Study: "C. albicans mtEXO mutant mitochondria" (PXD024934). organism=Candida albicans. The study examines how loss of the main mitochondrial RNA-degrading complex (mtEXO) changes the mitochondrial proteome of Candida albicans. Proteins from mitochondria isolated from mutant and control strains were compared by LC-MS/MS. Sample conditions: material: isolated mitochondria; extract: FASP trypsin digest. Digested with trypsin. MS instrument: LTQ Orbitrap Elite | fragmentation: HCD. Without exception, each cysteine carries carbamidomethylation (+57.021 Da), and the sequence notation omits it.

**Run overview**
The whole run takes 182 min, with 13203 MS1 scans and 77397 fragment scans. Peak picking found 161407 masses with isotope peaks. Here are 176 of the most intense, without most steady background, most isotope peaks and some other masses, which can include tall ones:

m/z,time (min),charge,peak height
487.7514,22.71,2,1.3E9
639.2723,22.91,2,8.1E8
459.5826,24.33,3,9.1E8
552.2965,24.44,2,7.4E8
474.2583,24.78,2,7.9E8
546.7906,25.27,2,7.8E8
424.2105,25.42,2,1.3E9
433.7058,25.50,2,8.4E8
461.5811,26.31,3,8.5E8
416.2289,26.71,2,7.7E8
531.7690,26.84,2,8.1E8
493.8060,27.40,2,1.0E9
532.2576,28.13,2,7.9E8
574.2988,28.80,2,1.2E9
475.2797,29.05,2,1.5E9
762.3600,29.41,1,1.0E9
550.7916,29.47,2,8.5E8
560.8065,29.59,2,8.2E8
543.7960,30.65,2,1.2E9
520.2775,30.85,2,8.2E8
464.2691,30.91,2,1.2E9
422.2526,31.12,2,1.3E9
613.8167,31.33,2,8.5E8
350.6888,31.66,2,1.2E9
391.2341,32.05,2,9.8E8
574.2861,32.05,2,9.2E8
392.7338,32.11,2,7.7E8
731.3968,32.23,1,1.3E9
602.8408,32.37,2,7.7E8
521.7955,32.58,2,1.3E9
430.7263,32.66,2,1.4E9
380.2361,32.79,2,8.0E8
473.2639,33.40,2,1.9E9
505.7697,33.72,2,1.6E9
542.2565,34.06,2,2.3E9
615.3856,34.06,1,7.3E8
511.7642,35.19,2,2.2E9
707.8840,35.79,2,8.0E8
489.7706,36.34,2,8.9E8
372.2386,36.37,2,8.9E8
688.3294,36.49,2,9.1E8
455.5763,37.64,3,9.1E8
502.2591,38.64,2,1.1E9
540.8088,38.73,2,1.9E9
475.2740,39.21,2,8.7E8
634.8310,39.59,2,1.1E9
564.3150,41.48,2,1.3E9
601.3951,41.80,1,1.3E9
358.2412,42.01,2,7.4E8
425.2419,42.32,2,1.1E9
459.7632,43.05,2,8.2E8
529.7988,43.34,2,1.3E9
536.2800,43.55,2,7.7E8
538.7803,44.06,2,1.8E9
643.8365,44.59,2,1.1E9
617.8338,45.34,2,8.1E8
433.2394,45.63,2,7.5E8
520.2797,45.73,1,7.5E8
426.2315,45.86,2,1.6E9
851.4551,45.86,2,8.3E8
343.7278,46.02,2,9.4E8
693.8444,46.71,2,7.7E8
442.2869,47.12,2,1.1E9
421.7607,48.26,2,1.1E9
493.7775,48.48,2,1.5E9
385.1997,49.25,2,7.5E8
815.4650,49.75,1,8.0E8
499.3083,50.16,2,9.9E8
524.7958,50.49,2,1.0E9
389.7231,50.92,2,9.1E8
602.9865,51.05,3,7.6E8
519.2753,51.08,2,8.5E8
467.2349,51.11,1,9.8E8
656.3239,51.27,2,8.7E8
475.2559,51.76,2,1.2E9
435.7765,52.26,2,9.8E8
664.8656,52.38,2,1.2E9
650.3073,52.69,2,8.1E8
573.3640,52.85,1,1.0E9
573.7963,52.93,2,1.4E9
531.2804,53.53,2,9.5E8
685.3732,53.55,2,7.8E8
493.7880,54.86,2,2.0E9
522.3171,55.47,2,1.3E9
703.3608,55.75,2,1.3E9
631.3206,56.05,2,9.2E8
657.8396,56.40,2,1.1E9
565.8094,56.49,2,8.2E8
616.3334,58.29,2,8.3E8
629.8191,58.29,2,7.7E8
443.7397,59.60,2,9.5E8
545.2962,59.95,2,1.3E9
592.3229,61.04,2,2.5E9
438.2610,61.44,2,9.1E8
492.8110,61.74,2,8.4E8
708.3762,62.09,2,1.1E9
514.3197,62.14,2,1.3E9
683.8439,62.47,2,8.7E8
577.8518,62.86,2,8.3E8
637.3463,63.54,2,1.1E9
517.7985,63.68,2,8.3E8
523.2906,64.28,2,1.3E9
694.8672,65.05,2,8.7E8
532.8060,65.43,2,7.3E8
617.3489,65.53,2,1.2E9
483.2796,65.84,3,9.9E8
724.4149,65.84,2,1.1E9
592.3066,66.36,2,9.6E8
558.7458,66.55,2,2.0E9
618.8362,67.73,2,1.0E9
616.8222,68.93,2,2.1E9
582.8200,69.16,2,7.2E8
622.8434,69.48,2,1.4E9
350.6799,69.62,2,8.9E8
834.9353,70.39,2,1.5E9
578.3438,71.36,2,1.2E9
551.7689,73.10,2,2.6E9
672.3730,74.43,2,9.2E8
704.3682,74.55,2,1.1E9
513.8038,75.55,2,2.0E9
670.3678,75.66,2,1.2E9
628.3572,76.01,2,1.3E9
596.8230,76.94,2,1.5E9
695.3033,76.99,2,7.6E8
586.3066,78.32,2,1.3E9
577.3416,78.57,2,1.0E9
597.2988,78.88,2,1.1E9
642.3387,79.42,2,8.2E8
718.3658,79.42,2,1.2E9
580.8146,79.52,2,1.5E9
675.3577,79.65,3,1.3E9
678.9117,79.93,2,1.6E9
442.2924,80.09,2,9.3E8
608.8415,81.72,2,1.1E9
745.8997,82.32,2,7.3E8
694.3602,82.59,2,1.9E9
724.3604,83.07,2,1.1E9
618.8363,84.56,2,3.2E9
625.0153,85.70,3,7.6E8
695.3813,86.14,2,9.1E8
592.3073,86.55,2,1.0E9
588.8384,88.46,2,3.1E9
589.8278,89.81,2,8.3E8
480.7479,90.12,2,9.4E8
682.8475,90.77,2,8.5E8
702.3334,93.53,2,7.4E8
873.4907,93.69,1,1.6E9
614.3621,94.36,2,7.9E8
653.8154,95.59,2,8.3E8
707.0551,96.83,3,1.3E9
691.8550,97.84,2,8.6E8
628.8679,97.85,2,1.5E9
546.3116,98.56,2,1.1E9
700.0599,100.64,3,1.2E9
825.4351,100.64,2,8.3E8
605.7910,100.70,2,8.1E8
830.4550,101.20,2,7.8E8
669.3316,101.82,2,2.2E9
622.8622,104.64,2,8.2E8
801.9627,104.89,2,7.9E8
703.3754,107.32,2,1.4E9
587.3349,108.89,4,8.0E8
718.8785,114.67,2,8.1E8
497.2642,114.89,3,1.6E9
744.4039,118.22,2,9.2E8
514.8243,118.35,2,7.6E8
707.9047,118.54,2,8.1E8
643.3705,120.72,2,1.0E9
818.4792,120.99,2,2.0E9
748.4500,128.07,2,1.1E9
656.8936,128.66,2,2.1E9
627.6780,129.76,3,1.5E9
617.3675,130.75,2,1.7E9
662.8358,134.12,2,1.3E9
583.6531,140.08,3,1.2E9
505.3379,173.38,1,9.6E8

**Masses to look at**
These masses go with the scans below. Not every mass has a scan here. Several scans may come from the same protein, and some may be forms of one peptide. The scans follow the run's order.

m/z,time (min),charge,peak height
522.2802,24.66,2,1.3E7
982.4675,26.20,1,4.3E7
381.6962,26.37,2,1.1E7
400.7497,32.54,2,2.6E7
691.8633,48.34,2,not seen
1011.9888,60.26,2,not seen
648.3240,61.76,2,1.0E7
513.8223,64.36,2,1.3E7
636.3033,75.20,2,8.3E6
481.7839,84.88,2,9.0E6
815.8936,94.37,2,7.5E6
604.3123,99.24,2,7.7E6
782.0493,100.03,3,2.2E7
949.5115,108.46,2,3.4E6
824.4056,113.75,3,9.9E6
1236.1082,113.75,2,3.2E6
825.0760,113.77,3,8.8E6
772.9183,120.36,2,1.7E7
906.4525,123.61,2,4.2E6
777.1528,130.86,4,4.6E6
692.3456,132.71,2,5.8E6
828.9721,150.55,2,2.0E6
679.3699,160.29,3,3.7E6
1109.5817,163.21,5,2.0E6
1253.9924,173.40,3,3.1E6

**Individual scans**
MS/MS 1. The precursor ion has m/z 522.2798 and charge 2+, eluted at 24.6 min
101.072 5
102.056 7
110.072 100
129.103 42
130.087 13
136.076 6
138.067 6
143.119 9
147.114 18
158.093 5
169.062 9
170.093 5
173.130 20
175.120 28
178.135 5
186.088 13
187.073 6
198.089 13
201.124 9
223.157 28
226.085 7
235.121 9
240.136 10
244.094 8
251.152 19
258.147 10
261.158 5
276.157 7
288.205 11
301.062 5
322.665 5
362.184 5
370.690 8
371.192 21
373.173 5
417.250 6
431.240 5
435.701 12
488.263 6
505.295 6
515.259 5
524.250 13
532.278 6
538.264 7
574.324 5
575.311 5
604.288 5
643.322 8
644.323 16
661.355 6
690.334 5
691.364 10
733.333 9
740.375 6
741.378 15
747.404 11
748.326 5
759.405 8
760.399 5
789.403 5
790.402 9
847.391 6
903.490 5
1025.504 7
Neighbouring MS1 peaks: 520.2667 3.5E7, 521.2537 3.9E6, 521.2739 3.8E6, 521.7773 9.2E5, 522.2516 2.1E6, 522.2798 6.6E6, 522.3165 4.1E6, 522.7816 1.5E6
Proposed sequence: HLESALNEK at M+3, 0.99
From: ATP-dependent RNA helicase DBP2 (DBP2, Q59LU0)
Fragment ions:
ion	m/z
y1	147.114
y2	276.157
y5	574.324
y6	661.355
y7	790.402
y8	903.490
b2	251.152
b5	538.264
y1-H2O	129.103
y1-NH3	130.087
y2-H2O	258.147
y3-NH3	373.173
y6-NH3	644.323
y6-NH3 2+	322.665
b3-H2O	362.184
a2	223.157
E immonium	102.056
H immonium	110.072

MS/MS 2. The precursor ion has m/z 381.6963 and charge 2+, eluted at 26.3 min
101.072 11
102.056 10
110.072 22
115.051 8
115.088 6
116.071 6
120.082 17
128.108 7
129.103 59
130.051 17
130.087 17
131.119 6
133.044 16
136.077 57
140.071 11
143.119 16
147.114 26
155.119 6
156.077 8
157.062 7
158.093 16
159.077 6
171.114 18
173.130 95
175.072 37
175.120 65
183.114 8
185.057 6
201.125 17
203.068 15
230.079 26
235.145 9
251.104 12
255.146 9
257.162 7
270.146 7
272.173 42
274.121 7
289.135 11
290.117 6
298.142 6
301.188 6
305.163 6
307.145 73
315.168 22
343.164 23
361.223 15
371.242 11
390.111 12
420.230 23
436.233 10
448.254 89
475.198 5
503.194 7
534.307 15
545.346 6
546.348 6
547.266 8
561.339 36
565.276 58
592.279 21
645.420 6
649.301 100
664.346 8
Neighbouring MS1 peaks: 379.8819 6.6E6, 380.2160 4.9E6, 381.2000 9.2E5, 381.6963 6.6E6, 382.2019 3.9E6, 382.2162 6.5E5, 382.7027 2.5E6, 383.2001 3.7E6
Proposed sequence: LGGDLCK, 0.99
From: ATP-dependent RNA helicase DBP2 (DBP2, Q59LU0)
Fragment ions:
ion	m/z
y1	147.114
y2	307.145
y3	420.230
y5	592.279
y6	649.301
b2	171.114
b4	343.164
y1-H2O	129.103
y1-NH3	130.087
y2-H2O	289.135
y2-NH3	290.117
a2	143.119
a4	315.168
int. GGD	230.079
C(cam) immonium	133.044

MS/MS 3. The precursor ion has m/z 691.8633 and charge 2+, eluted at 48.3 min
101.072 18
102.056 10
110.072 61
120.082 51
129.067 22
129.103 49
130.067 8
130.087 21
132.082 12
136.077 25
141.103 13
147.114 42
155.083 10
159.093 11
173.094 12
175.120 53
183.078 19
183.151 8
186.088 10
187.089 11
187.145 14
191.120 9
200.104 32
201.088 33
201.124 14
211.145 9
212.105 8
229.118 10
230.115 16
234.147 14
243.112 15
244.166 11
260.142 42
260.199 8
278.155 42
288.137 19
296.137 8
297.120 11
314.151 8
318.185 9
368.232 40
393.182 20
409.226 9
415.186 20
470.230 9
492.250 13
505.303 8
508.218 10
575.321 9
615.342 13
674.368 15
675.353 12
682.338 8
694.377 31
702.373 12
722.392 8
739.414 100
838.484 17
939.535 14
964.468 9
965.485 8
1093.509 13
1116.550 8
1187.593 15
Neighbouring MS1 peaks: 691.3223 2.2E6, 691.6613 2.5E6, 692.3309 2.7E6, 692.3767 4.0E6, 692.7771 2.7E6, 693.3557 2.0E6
Proposed sequence: EANQTVPPELQR at M+1, 0.85
From: ATP-dependent RNA helicase DBP2 (DBP2, Q59LU0)
Fragment ions:
ion	m/z
y1	175.120
y6	739.414
y7	838.484
y8	939.535
b2	201.088
y6-NH3	722.392
b2-H2O	183.078
b3-H2O	297.120
a1	102.056
a2	173.094
Q immonium	101.072

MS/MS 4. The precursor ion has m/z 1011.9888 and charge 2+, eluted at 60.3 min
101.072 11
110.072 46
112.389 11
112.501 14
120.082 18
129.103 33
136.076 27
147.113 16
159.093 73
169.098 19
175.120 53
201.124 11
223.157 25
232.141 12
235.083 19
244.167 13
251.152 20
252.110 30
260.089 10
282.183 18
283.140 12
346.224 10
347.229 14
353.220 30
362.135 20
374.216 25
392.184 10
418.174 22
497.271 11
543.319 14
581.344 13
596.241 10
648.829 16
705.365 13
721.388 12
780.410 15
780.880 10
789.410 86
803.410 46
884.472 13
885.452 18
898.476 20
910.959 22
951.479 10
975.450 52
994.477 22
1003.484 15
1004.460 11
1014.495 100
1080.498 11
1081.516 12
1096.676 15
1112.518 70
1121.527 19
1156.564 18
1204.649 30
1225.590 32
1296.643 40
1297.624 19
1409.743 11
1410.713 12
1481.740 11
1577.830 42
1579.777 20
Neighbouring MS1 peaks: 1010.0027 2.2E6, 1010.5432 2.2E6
Proposed sequence: SDGWPALAIHGDKEQNER, 0.99
From: ATP-dependent RNA helicase DBP2 (DBP2, Q59LU0)
Fragment ions:
ion	m/z
y1	175.120
y6	803.410
y8	975.450
y9	1112.518
y10	1225.590
y11	1296.643
y11 2+	648.829
y12	1409.743
y12 2+	705.365
y14	1577.830
y14 2+	789.410
y16 2+	910.959
b3	260.089
y14-H2O 2+	780.410
y14-NH3 2+	780.880
b6-H2O	596.241
parent-NH3 2+	1003.484
int. PA	169.098
int. IH-CO	223.157
int. IH	251.152
int. PAL	282.183
int. PALA	353.220
Q immonium	101.072
H immonium	110.072
W immonium	159.093

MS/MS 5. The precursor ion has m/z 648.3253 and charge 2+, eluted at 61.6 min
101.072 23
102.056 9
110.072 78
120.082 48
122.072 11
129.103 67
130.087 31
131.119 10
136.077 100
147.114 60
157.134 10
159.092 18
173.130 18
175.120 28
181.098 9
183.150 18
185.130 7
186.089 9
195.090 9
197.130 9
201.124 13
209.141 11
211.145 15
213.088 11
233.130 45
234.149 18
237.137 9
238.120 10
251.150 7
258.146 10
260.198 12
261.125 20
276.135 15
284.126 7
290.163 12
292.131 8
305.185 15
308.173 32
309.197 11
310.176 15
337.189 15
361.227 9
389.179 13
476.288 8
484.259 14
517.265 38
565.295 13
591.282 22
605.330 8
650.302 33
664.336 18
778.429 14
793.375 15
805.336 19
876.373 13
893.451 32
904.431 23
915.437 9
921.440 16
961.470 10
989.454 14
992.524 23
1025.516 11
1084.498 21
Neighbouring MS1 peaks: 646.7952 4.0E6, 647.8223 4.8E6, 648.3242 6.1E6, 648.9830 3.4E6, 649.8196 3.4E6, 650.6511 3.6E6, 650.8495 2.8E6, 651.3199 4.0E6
Proposed sequence: IPYQEFPDASK at M+1, 0.99
From: Uncharacterized protein (CAALFM_C600120WA, A0A1D8PP97)
Fragment ions:
ion	m/z
y1	147.114
y2	234.149
y3	305.185
y5	517.265
y6	664.336
y7	793.375
y8	921.440
y9	1084.498
y10 2+	591.282
b2	211.145
y1-H2O	129.103
y1-NH3	130.087
b4-H2O	484.259
a2	183.150
int. PDA	284.126
Q immonium	101.072
E immonium	102.056
F immonium	120.082
Y immonium	136.077

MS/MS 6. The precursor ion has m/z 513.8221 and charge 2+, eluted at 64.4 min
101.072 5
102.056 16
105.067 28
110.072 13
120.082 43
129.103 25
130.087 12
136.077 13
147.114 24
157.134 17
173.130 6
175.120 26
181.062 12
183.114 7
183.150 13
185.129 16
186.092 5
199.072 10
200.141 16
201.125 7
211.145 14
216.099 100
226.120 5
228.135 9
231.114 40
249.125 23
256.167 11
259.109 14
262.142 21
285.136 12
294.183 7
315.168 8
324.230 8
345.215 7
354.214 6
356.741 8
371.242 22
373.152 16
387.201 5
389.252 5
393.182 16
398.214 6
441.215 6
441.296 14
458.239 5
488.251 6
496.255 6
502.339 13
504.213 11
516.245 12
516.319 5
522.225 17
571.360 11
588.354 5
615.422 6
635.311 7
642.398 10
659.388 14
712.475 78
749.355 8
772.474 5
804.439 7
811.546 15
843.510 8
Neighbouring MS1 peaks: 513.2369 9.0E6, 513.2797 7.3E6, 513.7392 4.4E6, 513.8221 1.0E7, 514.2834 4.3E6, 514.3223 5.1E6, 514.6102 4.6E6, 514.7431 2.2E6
Proposed sequence: SQVPIIITR, 0.99
From: Rga2p (RGA2, Q5AMQ3)
Fragment ions:
ion	m/z
y1	175.120
y3	389.252
y4	502.339
y5	615.422
y6	712.475
y6 2+	356.741
y7	811.546
b2	216.099
b3	315.168
y3-H2O	371.242
b2-NH3	199.072
int. PII	324.230
Q immonium	101.072
Further peaks fit a co-eluting peptide: EFNIEMDK [z=2] - y1 147.114, y2 262.142, y3 393.182, y4 522.225, y5 635.311, y6 749.355

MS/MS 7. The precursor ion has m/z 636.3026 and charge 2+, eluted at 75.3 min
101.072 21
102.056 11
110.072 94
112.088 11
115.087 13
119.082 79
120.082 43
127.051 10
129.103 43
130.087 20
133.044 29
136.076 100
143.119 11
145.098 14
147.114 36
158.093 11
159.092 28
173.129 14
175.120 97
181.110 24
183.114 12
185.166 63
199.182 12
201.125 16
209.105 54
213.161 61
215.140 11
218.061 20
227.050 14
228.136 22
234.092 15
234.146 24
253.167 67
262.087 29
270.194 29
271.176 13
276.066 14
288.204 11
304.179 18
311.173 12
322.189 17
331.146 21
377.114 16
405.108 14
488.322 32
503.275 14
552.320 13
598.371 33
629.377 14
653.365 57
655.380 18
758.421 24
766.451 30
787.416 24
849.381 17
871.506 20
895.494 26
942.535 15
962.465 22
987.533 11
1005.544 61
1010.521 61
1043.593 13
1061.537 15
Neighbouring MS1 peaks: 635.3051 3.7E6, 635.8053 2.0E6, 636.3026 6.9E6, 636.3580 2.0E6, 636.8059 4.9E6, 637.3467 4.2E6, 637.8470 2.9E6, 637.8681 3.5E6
Proposed sequence: TCDEITTYLR, 0.99
From: ATP-dependent RNA helicase DBP2 (DBP2, Q59LU0)
Fragment ions:
ion	m/z
y1	175.120
y2	288.204
y4	552.320
y5	653.365
y6	766.451
y7	895.494
y8	1010.521
b2	262.087
b3	377.114
y1-NH3	158.093
y2-H2O	270.194
y2-NH3	271.176
a2	234.092
int. CDE	405.108
E immonium	102.056
R-NH3 immonium	112.088
C(cam) immonium	133.044
Y immonium	136.076
Further peaks fit a co-eluting peptide: LNTAIEQVVAGR [z=2] - b2 228.136, y6 629.377, y7 758.421, y8 871.506, y10 1043.593

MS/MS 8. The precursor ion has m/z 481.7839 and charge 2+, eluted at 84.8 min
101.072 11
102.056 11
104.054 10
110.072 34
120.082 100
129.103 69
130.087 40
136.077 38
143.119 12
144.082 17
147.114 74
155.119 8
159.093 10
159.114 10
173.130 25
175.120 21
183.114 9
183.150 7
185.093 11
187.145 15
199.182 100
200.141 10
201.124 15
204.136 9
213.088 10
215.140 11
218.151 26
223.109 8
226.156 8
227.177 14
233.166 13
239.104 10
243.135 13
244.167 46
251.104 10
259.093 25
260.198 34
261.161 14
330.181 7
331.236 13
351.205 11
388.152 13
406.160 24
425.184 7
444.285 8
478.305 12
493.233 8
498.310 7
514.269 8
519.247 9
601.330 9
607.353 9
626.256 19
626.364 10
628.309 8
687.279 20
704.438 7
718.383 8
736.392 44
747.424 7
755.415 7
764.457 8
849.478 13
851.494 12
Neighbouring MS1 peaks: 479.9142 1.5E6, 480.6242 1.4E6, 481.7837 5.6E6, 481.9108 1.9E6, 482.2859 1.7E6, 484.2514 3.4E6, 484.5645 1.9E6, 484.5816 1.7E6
Proposed sequence: LIEEFLAK, 0.99
From: Trafficking protein particle complex subunit BET3 (CAALFM_C202870WA, A0A1D8PGS6)
Fragment ions:
ion	m/z
y1	147.114
y2	218.151
y3	331.236
y4	478.305
y5	607.353
y6	736.392
y7	849.478
b2	227.177
y1-H2O	129.103
y1-NH3	130.087
y2-H2O	200.141
y2-NH3	201.124
y6-H2O	718.383
a2	199.182
int. EEF-H2O	388.152
int. EEF	406.160
int. IEEF	519.247
E immonium	102.056
F immonium	120.082

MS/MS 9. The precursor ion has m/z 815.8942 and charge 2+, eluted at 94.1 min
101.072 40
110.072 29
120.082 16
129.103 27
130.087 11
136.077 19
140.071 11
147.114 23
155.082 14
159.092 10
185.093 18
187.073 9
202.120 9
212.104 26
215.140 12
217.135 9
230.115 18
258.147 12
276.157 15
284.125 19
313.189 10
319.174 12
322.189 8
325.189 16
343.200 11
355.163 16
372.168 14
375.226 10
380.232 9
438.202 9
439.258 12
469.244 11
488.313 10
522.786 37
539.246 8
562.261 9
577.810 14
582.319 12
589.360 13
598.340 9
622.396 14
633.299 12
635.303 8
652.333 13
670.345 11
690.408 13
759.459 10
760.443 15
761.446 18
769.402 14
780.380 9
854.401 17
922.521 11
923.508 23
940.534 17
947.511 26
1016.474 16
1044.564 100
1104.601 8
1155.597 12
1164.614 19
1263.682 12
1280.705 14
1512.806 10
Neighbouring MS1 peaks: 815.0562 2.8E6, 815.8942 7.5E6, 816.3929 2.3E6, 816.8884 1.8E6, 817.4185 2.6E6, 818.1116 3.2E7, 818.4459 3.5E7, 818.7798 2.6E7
Proposed sequence: GGASGTAISFFTEGNSK, 0.60
From: ATP-dependent RNA helicase DBP2 (DBP2, Q59LU0), if the peptide is right
Fragment ions:
ion	m/z
y1	147.114
y6	635.303
y9	1016.474
y1-H2O	129.103
y1-NH3	130.087
F immonium	120.082

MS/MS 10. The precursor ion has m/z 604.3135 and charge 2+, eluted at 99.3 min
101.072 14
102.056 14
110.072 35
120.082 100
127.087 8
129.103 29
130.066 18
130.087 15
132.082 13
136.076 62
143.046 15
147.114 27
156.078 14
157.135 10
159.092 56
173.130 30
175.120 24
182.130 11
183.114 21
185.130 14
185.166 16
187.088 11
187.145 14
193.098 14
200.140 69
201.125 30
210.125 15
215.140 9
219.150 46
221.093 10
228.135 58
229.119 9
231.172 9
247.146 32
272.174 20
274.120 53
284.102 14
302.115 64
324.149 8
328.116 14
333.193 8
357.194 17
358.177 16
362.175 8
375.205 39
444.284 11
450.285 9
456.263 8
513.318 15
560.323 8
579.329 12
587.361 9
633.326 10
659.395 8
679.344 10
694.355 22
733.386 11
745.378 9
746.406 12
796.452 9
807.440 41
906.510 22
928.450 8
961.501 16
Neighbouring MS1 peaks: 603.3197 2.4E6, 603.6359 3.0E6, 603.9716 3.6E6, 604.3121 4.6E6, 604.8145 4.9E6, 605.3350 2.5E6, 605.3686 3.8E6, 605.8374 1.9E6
Proposed sequence: DWVLDEFRK, 0.99
From: ATP-dependent RNA helicase DBP2 (DBP2, Q59LU0)
Fragment ions:
ion	m/z
y1	147.114
y3	450.285
y4	579.329
y5	694.355
y6	807.440
y7	906.510
b2	302.115
y1-H2O	129.103
y1-NH3	130.087
b2-H2O	284.102
a2	274.120
E immonium	102.056
F immonium	120.082
W immonium	159.092

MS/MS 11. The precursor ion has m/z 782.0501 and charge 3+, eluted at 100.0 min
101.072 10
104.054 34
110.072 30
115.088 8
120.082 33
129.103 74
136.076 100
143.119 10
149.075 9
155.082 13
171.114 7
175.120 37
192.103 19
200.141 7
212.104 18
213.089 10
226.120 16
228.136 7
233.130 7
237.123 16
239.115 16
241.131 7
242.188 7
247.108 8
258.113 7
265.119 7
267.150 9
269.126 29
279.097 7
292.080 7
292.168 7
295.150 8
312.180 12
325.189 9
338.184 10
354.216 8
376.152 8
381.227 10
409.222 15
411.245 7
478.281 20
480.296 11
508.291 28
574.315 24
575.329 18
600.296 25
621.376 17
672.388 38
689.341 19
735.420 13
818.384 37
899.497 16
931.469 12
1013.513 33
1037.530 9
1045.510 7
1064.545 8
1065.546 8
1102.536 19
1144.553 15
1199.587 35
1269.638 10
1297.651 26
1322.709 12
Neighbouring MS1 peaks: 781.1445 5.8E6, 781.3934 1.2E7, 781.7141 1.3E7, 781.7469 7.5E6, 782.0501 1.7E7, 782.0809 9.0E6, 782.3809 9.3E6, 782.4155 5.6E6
Proposed sequence: GITHVINYDMPGNIEDYVHR at M+1, 0.99
From: ATP-dependent RNA helicase DBP2 (DBP2, Q59LU0)
Fragment ions:
ion	m/z
y1	175.120
y2	312.180
y3	411.245
y4	574.315
y5	689.341
y6	818.384
y7	931.469
y8	1045.510
y9	1102.536
y10	1199.587
y10 2+	600.296
b2	171.114
b4	409.222
b5	508.291
b6	621.376
b7	735.420
b9	1013.513
b10	1144.553
y2-NH3	295.150
a2	143.119
a4	381.227
a5	480.296
int. PG	155.082
int. IN-CO	200.141
int. IN	228.136
int. TH	239.115
int. PGN	269.126
int. YD	279.097
int. THV	338.184
M immonium	104.054
H immonium	110.072
Y immonium	136.076

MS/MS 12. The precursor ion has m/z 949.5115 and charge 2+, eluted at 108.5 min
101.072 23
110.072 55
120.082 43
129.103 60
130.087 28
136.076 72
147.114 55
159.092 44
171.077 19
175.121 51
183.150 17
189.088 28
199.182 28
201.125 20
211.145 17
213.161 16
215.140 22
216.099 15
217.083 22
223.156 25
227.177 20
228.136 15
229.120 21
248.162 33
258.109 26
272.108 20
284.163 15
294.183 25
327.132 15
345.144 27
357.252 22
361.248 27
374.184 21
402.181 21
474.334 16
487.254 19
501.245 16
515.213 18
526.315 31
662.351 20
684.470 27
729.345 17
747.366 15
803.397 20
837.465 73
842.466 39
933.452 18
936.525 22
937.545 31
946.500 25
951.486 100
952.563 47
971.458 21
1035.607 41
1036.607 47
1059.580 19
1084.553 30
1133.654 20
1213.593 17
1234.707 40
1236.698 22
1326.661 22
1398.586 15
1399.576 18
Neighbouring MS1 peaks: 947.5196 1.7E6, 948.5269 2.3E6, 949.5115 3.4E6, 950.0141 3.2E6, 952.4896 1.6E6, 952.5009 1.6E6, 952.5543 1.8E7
Proposed sequence: STSSSTLTTSNFPIIITK, 0.90
From: Cruciform cutting endonuclease 1, mitochondrial (CCE1, Q5A864)
Fragment ions:
ion	m/z
y1	147.114
y2	248.162
y3	361.248
y4	474.334
y6	684.470
y10	1133.654
y11	1234.707
b2	189.088
y1-H2O	129.103
y1-NH3	130.087
b2-H2O	171.077
b3-H2O	258.109
b4-H2O	345.144
b8-H2O	747.366
F immonium	120.082

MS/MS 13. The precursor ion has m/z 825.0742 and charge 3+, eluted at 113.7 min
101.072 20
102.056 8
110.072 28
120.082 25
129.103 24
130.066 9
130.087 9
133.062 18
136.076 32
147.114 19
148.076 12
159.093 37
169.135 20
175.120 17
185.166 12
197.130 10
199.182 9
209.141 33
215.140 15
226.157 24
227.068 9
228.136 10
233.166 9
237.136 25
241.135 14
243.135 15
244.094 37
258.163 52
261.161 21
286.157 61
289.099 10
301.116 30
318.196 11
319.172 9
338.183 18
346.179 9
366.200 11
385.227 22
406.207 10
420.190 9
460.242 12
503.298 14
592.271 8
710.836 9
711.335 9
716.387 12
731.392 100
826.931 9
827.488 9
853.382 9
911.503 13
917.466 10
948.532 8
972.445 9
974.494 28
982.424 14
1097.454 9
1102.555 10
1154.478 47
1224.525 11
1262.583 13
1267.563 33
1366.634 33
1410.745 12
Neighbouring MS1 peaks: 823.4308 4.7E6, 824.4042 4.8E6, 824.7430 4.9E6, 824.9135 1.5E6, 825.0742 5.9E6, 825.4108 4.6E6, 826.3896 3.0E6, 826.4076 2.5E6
Proposed sequence: DQGFPKPTPIQCQGWPMALSGR at M+2, 0.85
From: ATP-dependent RNA helicase DBP2 (DBP2, Q59LU0)
Fragment ions:
ion	m/z
y1	175.120
y3	319.172
y5	503.298
y7	731.392
y7 2+	366.200
y8	917.466
y9	974.494
y10	1102.555
y11	1262.583
b2	244.094
b3	301.116
b2-NH3	227.068
Q immonium	101.072
F immonium	120.082
W immonium	159.093

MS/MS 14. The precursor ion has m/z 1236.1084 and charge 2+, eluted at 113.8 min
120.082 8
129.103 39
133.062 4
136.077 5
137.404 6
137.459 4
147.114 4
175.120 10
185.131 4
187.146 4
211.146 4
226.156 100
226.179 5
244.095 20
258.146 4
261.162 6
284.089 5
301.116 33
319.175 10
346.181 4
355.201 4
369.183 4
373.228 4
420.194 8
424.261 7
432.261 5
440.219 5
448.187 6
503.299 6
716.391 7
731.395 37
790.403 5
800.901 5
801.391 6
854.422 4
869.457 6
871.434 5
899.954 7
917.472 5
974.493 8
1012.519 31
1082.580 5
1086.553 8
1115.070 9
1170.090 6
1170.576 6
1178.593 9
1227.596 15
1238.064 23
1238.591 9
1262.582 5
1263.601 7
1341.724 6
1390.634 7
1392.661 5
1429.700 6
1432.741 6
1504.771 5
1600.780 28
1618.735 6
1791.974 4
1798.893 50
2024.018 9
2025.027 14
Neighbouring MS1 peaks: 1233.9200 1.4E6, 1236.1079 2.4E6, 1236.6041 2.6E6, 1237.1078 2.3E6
Proposed sequence: DQGFPKPTPIQCQGWPMALSGR, 0.99
From: ATP-dependent RNA helicase DBP2 (DBP2, Q59LU0)
Fragment ions:
ion	m/z
y1	175.120
y3	319.175
y4	432.261
y5	503.299
y7	731.395
y8	917.472
y9	974.493
y11	1262.582
y12	1390.634
y14	1600.780
y14 2+	800.901
y16	1798.893
y16 2+	899.954
y18	2024.018
y18 2+	1012.519
y21 2+	1178.593
b2	244.095
b3	301.116
b4	448.187
b8	871.434
y21-NH3 2+	1170.090
b3-NH3	284.089
b8-NH3	854.422
a4	420.194
parent-NH3 2+	1227.596
int. AL	185.131
int. PI	211.146
int. PK	226.156
int. LSG	258.146
int. FPK	373.228
int. PKPT	424.261
F immonium	120.082
y18 M+1	2025.027

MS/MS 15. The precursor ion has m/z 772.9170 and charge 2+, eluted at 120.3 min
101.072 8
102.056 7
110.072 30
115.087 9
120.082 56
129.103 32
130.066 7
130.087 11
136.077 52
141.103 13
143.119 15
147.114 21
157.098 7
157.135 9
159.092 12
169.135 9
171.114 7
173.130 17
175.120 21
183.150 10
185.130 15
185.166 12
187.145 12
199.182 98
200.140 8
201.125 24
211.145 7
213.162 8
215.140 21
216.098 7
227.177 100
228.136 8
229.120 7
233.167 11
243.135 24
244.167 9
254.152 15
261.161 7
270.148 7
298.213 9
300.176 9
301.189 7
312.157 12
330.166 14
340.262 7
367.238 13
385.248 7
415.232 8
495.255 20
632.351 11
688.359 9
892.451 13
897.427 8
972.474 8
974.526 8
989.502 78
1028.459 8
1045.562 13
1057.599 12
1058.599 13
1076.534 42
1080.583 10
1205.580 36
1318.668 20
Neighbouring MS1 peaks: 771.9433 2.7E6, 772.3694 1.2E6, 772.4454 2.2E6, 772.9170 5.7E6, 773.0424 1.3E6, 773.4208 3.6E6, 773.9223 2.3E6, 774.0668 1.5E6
Proposed sequence: LLIESPGFNNWVR, 0.99
From: Uncharacterized protein (CAALFM_C600120WA, A0A1D8PP97)
Fragment ions:
ion	m/z
y1	175.120
y5	688.359
y7	892.451
y8	989.502
y8 2+	495.255
y9	1076.534
y10	1205.580
y11	1318.668
b2	227.177
b3	340.262
y8-NH3	972.474
a2	199.182
int. IE-CO	215.140
int. IE	243.135
int. IES-H2O	312.157
int. IES	330.166
E immonium	102.056
F immonium	120.082
W immonium	159.092
Further peaks fit a co-eluting peptide: LIASIASNAVDIVEK [z=2] - y1 147.114, b3 298.213, b4 385.248, y9 974.526, y10 1045.562

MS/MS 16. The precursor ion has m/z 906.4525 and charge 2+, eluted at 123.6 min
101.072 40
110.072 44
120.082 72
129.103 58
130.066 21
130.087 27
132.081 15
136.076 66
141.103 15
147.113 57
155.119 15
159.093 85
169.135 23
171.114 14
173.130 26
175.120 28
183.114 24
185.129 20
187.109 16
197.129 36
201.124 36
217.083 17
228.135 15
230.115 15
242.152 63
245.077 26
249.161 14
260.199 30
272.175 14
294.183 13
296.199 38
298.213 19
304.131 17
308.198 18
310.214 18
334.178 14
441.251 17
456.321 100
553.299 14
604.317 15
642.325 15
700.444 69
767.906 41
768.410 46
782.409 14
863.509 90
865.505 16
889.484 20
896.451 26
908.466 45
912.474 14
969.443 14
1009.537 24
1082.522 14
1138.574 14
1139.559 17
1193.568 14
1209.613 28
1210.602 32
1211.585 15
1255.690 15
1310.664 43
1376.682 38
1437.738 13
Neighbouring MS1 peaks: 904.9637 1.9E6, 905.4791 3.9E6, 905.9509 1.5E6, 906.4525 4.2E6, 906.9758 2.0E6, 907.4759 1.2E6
Proposed sequence: GALQMVQLDCDVSFVK at M+2, 0.50
From: Trafficking protein particle complex subunit BET3 (CAALFM_C202870WA, A0A1D8PGS6), if the peptide is right
Fragment ions:
ion	m/z
y1	147.113
y8	969.443
y9	1082.522
b3	242.152
y1-H2O	129.103
y1-NH3	130.087
y10-NH3	1193.568
a2	101.072
parent-H2O 2+	896.451
F immonium	120.082

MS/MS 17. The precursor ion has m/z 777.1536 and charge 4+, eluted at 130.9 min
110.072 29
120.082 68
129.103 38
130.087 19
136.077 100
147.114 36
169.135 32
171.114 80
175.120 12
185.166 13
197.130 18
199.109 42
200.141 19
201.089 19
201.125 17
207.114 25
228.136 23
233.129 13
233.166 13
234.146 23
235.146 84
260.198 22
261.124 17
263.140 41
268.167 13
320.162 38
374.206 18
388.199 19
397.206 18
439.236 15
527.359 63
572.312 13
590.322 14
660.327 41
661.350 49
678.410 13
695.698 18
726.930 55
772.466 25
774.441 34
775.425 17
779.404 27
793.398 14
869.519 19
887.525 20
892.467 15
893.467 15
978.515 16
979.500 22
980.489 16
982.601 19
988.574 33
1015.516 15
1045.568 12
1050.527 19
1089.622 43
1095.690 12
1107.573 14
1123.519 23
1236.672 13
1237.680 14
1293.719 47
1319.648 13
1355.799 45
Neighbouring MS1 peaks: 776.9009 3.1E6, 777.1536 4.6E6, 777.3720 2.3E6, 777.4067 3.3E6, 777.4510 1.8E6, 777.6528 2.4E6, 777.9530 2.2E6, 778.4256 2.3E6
Proposed sequence: none found

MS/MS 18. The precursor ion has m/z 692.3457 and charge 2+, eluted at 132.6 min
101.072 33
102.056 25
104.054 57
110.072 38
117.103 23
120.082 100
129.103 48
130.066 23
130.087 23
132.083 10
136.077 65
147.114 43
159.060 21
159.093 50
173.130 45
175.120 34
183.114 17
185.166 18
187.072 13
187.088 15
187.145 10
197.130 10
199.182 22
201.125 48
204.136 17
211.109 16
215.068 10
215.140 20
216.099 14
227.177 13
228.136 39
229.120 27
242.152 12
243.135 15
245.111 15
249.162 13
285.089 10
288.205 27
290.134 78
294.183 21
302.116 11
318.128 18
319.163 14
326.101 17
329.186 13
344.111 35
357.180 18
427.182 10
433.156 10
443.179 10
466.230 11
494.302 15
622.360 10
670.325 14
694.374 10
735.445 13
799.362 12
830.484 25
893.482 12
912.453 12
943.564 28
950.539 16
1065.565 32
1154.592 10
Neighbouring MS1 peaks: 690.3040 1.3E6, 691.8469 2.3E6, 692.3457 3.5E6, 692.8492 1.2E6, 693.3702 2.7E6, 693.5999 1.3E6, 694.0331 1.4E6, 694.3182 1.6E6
Proposed sequence: MWDSQLQSLFK at M+1, 0.99
From: Exocyst complex component EXO84 (EXO84, Q59XM1)
Fragment ions:
ion	m/z
y1	147.114
y2	294.183
y4	494.302
y5	622.360
y6	735.445
y8	950.539
y9	1065.565
b2	318.128
b3	433.156
y1-H2O	129.103
y1-NH3	130.087
a2	290.134
int. SQL	329.186
Q immonium	101.072
M immonium	104.054
F immonium	120.082
W immonium	159.093

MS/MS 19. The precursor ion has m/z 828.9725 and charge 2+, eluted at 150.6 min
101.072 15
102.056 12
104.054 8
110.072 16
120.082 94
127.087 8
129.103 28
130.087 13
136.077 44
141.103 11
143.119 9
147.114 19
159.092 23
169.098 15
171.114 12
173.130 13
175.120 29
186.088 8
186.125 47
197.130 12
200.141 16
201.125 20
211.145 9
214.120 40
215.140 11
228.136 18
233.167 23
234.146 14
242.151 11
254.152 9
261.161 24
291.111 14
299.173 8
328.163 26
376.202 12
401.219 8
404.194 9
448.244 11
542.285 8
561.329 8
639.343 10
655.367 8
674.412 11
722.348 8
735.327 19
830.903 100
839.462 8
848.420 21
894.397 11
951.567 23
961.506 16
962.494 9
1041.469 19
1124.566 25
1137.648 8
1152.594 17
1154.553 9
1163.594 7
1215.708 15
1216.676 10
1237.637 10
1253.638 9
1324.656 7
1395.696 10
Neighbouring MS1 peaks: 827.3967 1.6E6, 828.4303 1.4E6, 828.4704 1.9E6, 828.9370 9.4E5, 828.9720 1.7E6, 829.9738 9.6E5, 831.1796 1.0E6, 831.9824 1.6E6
Proposed sequence: NVNIADELLLLDVSK at M+1, 0.99
From: Exocyst complex component EXO84 (EXO84, Q59XM1)
Fragment ions:
ion	m/z
y1	147.114
y2	234.146
y4	448.244
y5	561.329
y6	674.412
b2	214.120
b3	328.163
y1-H2O	129.103
y1-NH3	130.087
a2	186.125
E immonium	102.056

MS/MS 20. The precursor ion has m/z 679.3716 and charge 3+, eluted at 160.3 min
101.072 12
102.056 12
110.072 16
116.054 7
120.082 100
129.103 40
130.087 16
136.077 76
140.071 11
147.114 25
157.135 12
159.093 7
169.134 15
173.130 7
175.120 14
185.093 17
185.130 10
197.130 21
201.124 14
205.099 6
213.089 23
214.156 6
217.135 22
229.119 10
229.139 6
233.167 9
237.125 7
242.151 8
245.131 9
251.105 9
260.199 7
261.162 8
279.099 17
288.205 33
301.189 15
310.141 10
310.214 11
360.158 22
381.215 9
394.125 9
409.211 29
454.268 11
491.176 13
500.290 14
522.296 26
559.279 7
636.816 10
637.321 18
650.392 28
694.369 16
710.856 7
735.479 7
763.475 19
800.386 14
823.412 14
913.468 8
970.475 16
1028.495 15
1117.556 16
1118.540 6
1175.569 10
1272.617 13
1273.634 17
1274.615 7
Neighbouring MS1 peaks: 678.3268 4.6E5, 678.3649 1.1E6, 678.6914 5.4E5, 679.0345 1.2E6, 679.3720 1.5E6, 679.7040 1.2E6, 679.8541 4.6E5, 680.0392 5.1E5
Proposed sequence: KLPDPVIPFDLYDDFIK at M+1, 0.99
From: Rga2p (RGA2, Q5AMQ3)
Fragment ions:
ion	m/z
y1	147.114
y2	260.199
y4	522.296
y5	637.321
y6	800.386
y7	913.468
y8	1028.495
y9	1175.569
y10	1272.617
y10 2+	636.816
b4	454.268
b6	650.392
b7	763.475
y1-H2O	129.103
y1-NH3	130.087
a7	735.479
int. PDP	310.141
int. PVI	310.214
int. PFD	360.158
int. YDD	394.125
int. PDPV	409.211
F immonium	120.082
Y immonium	136.077

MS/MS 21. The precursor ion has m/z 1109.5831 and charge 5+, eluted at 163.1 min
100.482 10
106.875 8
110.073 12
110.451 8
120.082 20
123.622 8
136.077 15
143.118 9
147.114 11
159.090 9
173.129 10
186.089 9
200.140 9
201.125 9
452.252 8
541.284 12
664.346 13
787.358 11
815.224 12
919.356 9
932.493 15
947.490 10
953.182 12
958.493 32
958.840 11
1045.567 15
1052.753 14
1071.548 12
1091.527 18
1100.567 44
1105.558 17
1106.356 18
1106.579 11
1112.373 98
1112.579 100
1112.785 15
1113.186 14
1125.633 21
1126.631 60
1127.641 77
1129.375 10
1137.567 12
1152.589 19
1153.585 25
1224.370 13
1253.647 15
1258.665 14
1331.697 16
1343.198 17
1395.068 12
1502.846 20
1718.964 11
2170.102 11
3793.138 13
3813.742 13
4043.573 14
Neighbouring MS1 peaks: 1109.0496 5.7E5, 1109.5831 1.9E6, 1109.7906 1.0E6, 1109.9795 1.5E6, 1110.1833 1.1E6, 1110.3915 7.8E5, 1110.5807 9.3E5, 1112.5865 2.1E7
Proposed sequence: not identified

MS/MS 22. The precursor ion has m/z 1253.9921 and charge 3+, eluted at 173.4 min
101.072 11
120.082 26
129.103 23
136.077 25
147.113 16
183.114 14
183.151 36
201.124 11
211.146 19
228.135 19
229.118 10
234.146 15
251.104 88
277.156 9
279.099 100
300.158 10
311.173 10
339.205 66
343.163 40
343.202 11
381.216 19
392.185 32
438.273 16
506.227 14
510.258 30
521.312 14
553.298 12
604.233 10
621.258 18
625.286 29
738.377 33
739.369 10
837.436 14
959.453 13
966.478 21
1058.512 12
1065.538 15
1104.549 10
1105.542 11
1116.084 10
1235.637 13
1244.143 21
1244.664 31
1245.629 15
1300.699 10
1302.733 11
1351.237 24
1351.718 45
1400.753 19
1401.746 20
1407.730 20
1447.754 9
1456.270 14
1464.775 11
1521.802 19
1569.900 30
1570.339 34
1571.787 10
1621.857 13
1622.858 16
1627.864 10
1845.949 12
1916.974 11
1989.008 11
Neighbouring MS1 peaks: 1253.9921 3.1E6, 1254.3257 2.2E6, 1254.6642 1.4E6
Proposed sequence: DYLNDPIQVTIGSLELAASHTITQLVEVIDEFSK at M+1, 0.98
From: ATP-dependent RNA helicase DBP2 (DBP2, Q59LU0)
Fragment ions:
ion	m/z
y1	147.113
y2	234.146
y3	381.216
y4	510.258
y5	625.286
y6	738.377
y7	837.436
y8	966.478
y9	1065.538
y12	1407.730
y14	1621.857
y16	1845.949
y17	1916.974
y23 2+	1244.143
y24 2+	1300.699
y25 2+	1351.237
y26 2+	1400.753
y27 2+	1464.775
b2	279.099
b3	392.185
b4	506.227
b5	621.258
b8	959.453
b9	1058.512
y1-H2O	129.103
y23-NH3 2+	1235.637
y27-NH3 2+	1456.270
b5-NH3	604.233
a2	251.104
int. VT-H2O	183.114
int. PI-CO	183.151
int. VT	201.124
int. PI	211.146
int. LN	228.135
int. VE	229.118
int. YL	277.156
int. PIQ	339.205
int. LND	343.163
int. ITQ	343.202
int. PIQV	438.273
Q immonium	101.072
F immonium	120.082
Y immonium	136.077
y14 M+1	1622.858

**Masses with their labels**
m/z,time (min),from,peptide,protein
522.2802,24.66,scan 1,HLESALNEK at M+3,DBP2
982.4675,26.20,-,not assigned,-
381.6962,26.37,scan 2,LGGDLCK,DBP2
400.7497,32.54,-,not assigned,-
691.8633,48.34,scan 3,EANQTVPPELQR at M+1,DBP2
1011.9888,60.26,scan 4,SDGWPALAIHGDKEQNER,DBP2
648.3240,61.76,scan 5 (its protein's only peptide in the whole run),IPYQEFPDASK at M+1,Uncharacterized protein (A0A1D8PP97) (rests on one peptide)
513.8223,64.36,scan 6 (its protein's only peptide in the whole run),SQVPIIITR,RGA2 (rests on one peptide)
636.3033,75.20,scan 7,TCDEITTYLR,DBP2
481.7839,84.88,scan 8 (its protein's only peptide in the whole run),LIEEFLAK,Trafficking protein particle complex subunit BET3 (A0A1D8PGS6) (rests on one peptide)
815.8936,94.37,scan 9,GGASGTAISFFTEGNSK (uncertain),"DBP2, if the peptide is right"
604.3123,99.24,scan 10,DWVLDEFRK,DBP2
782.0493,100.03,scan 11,GITHVINYDMPGNIEDYVHR at M+1,DBP2
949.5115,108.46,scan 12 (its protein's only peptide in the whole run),STSSSTLTTSNFPIIITK,CCE1 (rests on one peptide)
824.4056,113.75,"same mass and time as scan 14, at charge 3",DQGFPKPTPIQCQGWPMALSGR,DBP2
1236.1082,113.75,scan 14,DQGFPKPTPIQCQGWPMALSGR,DBP2
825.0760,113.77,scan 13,DQGFPKPTPIQCQGWPMALSGR at M+2,DBP2
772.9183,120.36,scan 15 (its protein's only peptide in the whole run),LLIESPGFNNWVR,Uncharacterized protein (A0A1D8PP97) (rests on one peptide)
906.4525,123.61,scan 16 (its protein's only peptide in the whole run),GALQMVQLDCDVSFVK at M+2 (only a guess),"Trafficking protein particle complex subunit BET3 (A0A1D8PGS6), if the peptide is right (rests on one peptide)"
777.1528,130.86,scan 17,not assigned,-
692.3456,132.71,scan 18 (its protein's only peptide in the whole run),MWDSQLQSLFK at M+1,EXO84 (rests on one peptide)
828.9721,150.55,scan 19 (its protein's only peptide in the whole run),NVNIADELLLLDVSK at M+1,EXO84 (rests on one peptide)
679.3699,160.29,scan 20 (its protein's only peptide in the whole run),KLPDPVIPFDLYDDFIK at M+1,RGA2 (rests on one peptide)
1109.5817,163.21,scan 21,not assigned,-
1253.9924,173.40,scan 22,DYLNDPIQVTIGSLELAASHTITQLVEVIDEFSK at M+1,DBP2

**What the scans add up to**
- Scans 1, 2, 3, 4, 7, 10, 11, 13, 14 and 22: 9 peptides of ATP-dependent RNA helicase DBP2 (DBP2, Q59LU0). These scans cover residues 144-165, 325-358, 365-373, 386-422, 442-461, 485-491 and 495-506 of its 562 residues. Scan 9 may belong here too.
- Scans 5 and 15: 2 peptides of Uncharacterized protein (CAALFM_C600120WA, A0A1D8PP97). These scans cover residues 15-27 and 36-46 of its 81 residues.
- Scans 6 and 20: 2 peptides of Rga2p (RGA2, Q5AMQ3). These scans cover residues 990-998 and 1066-1082 of its 1176 residues.
- Scans 18 and 19: 2 peptides of Exocyst complex component EXO84 (EXO84, Q59XM1). These scans cover residues 282-292 and 581-595 of its 791 residues.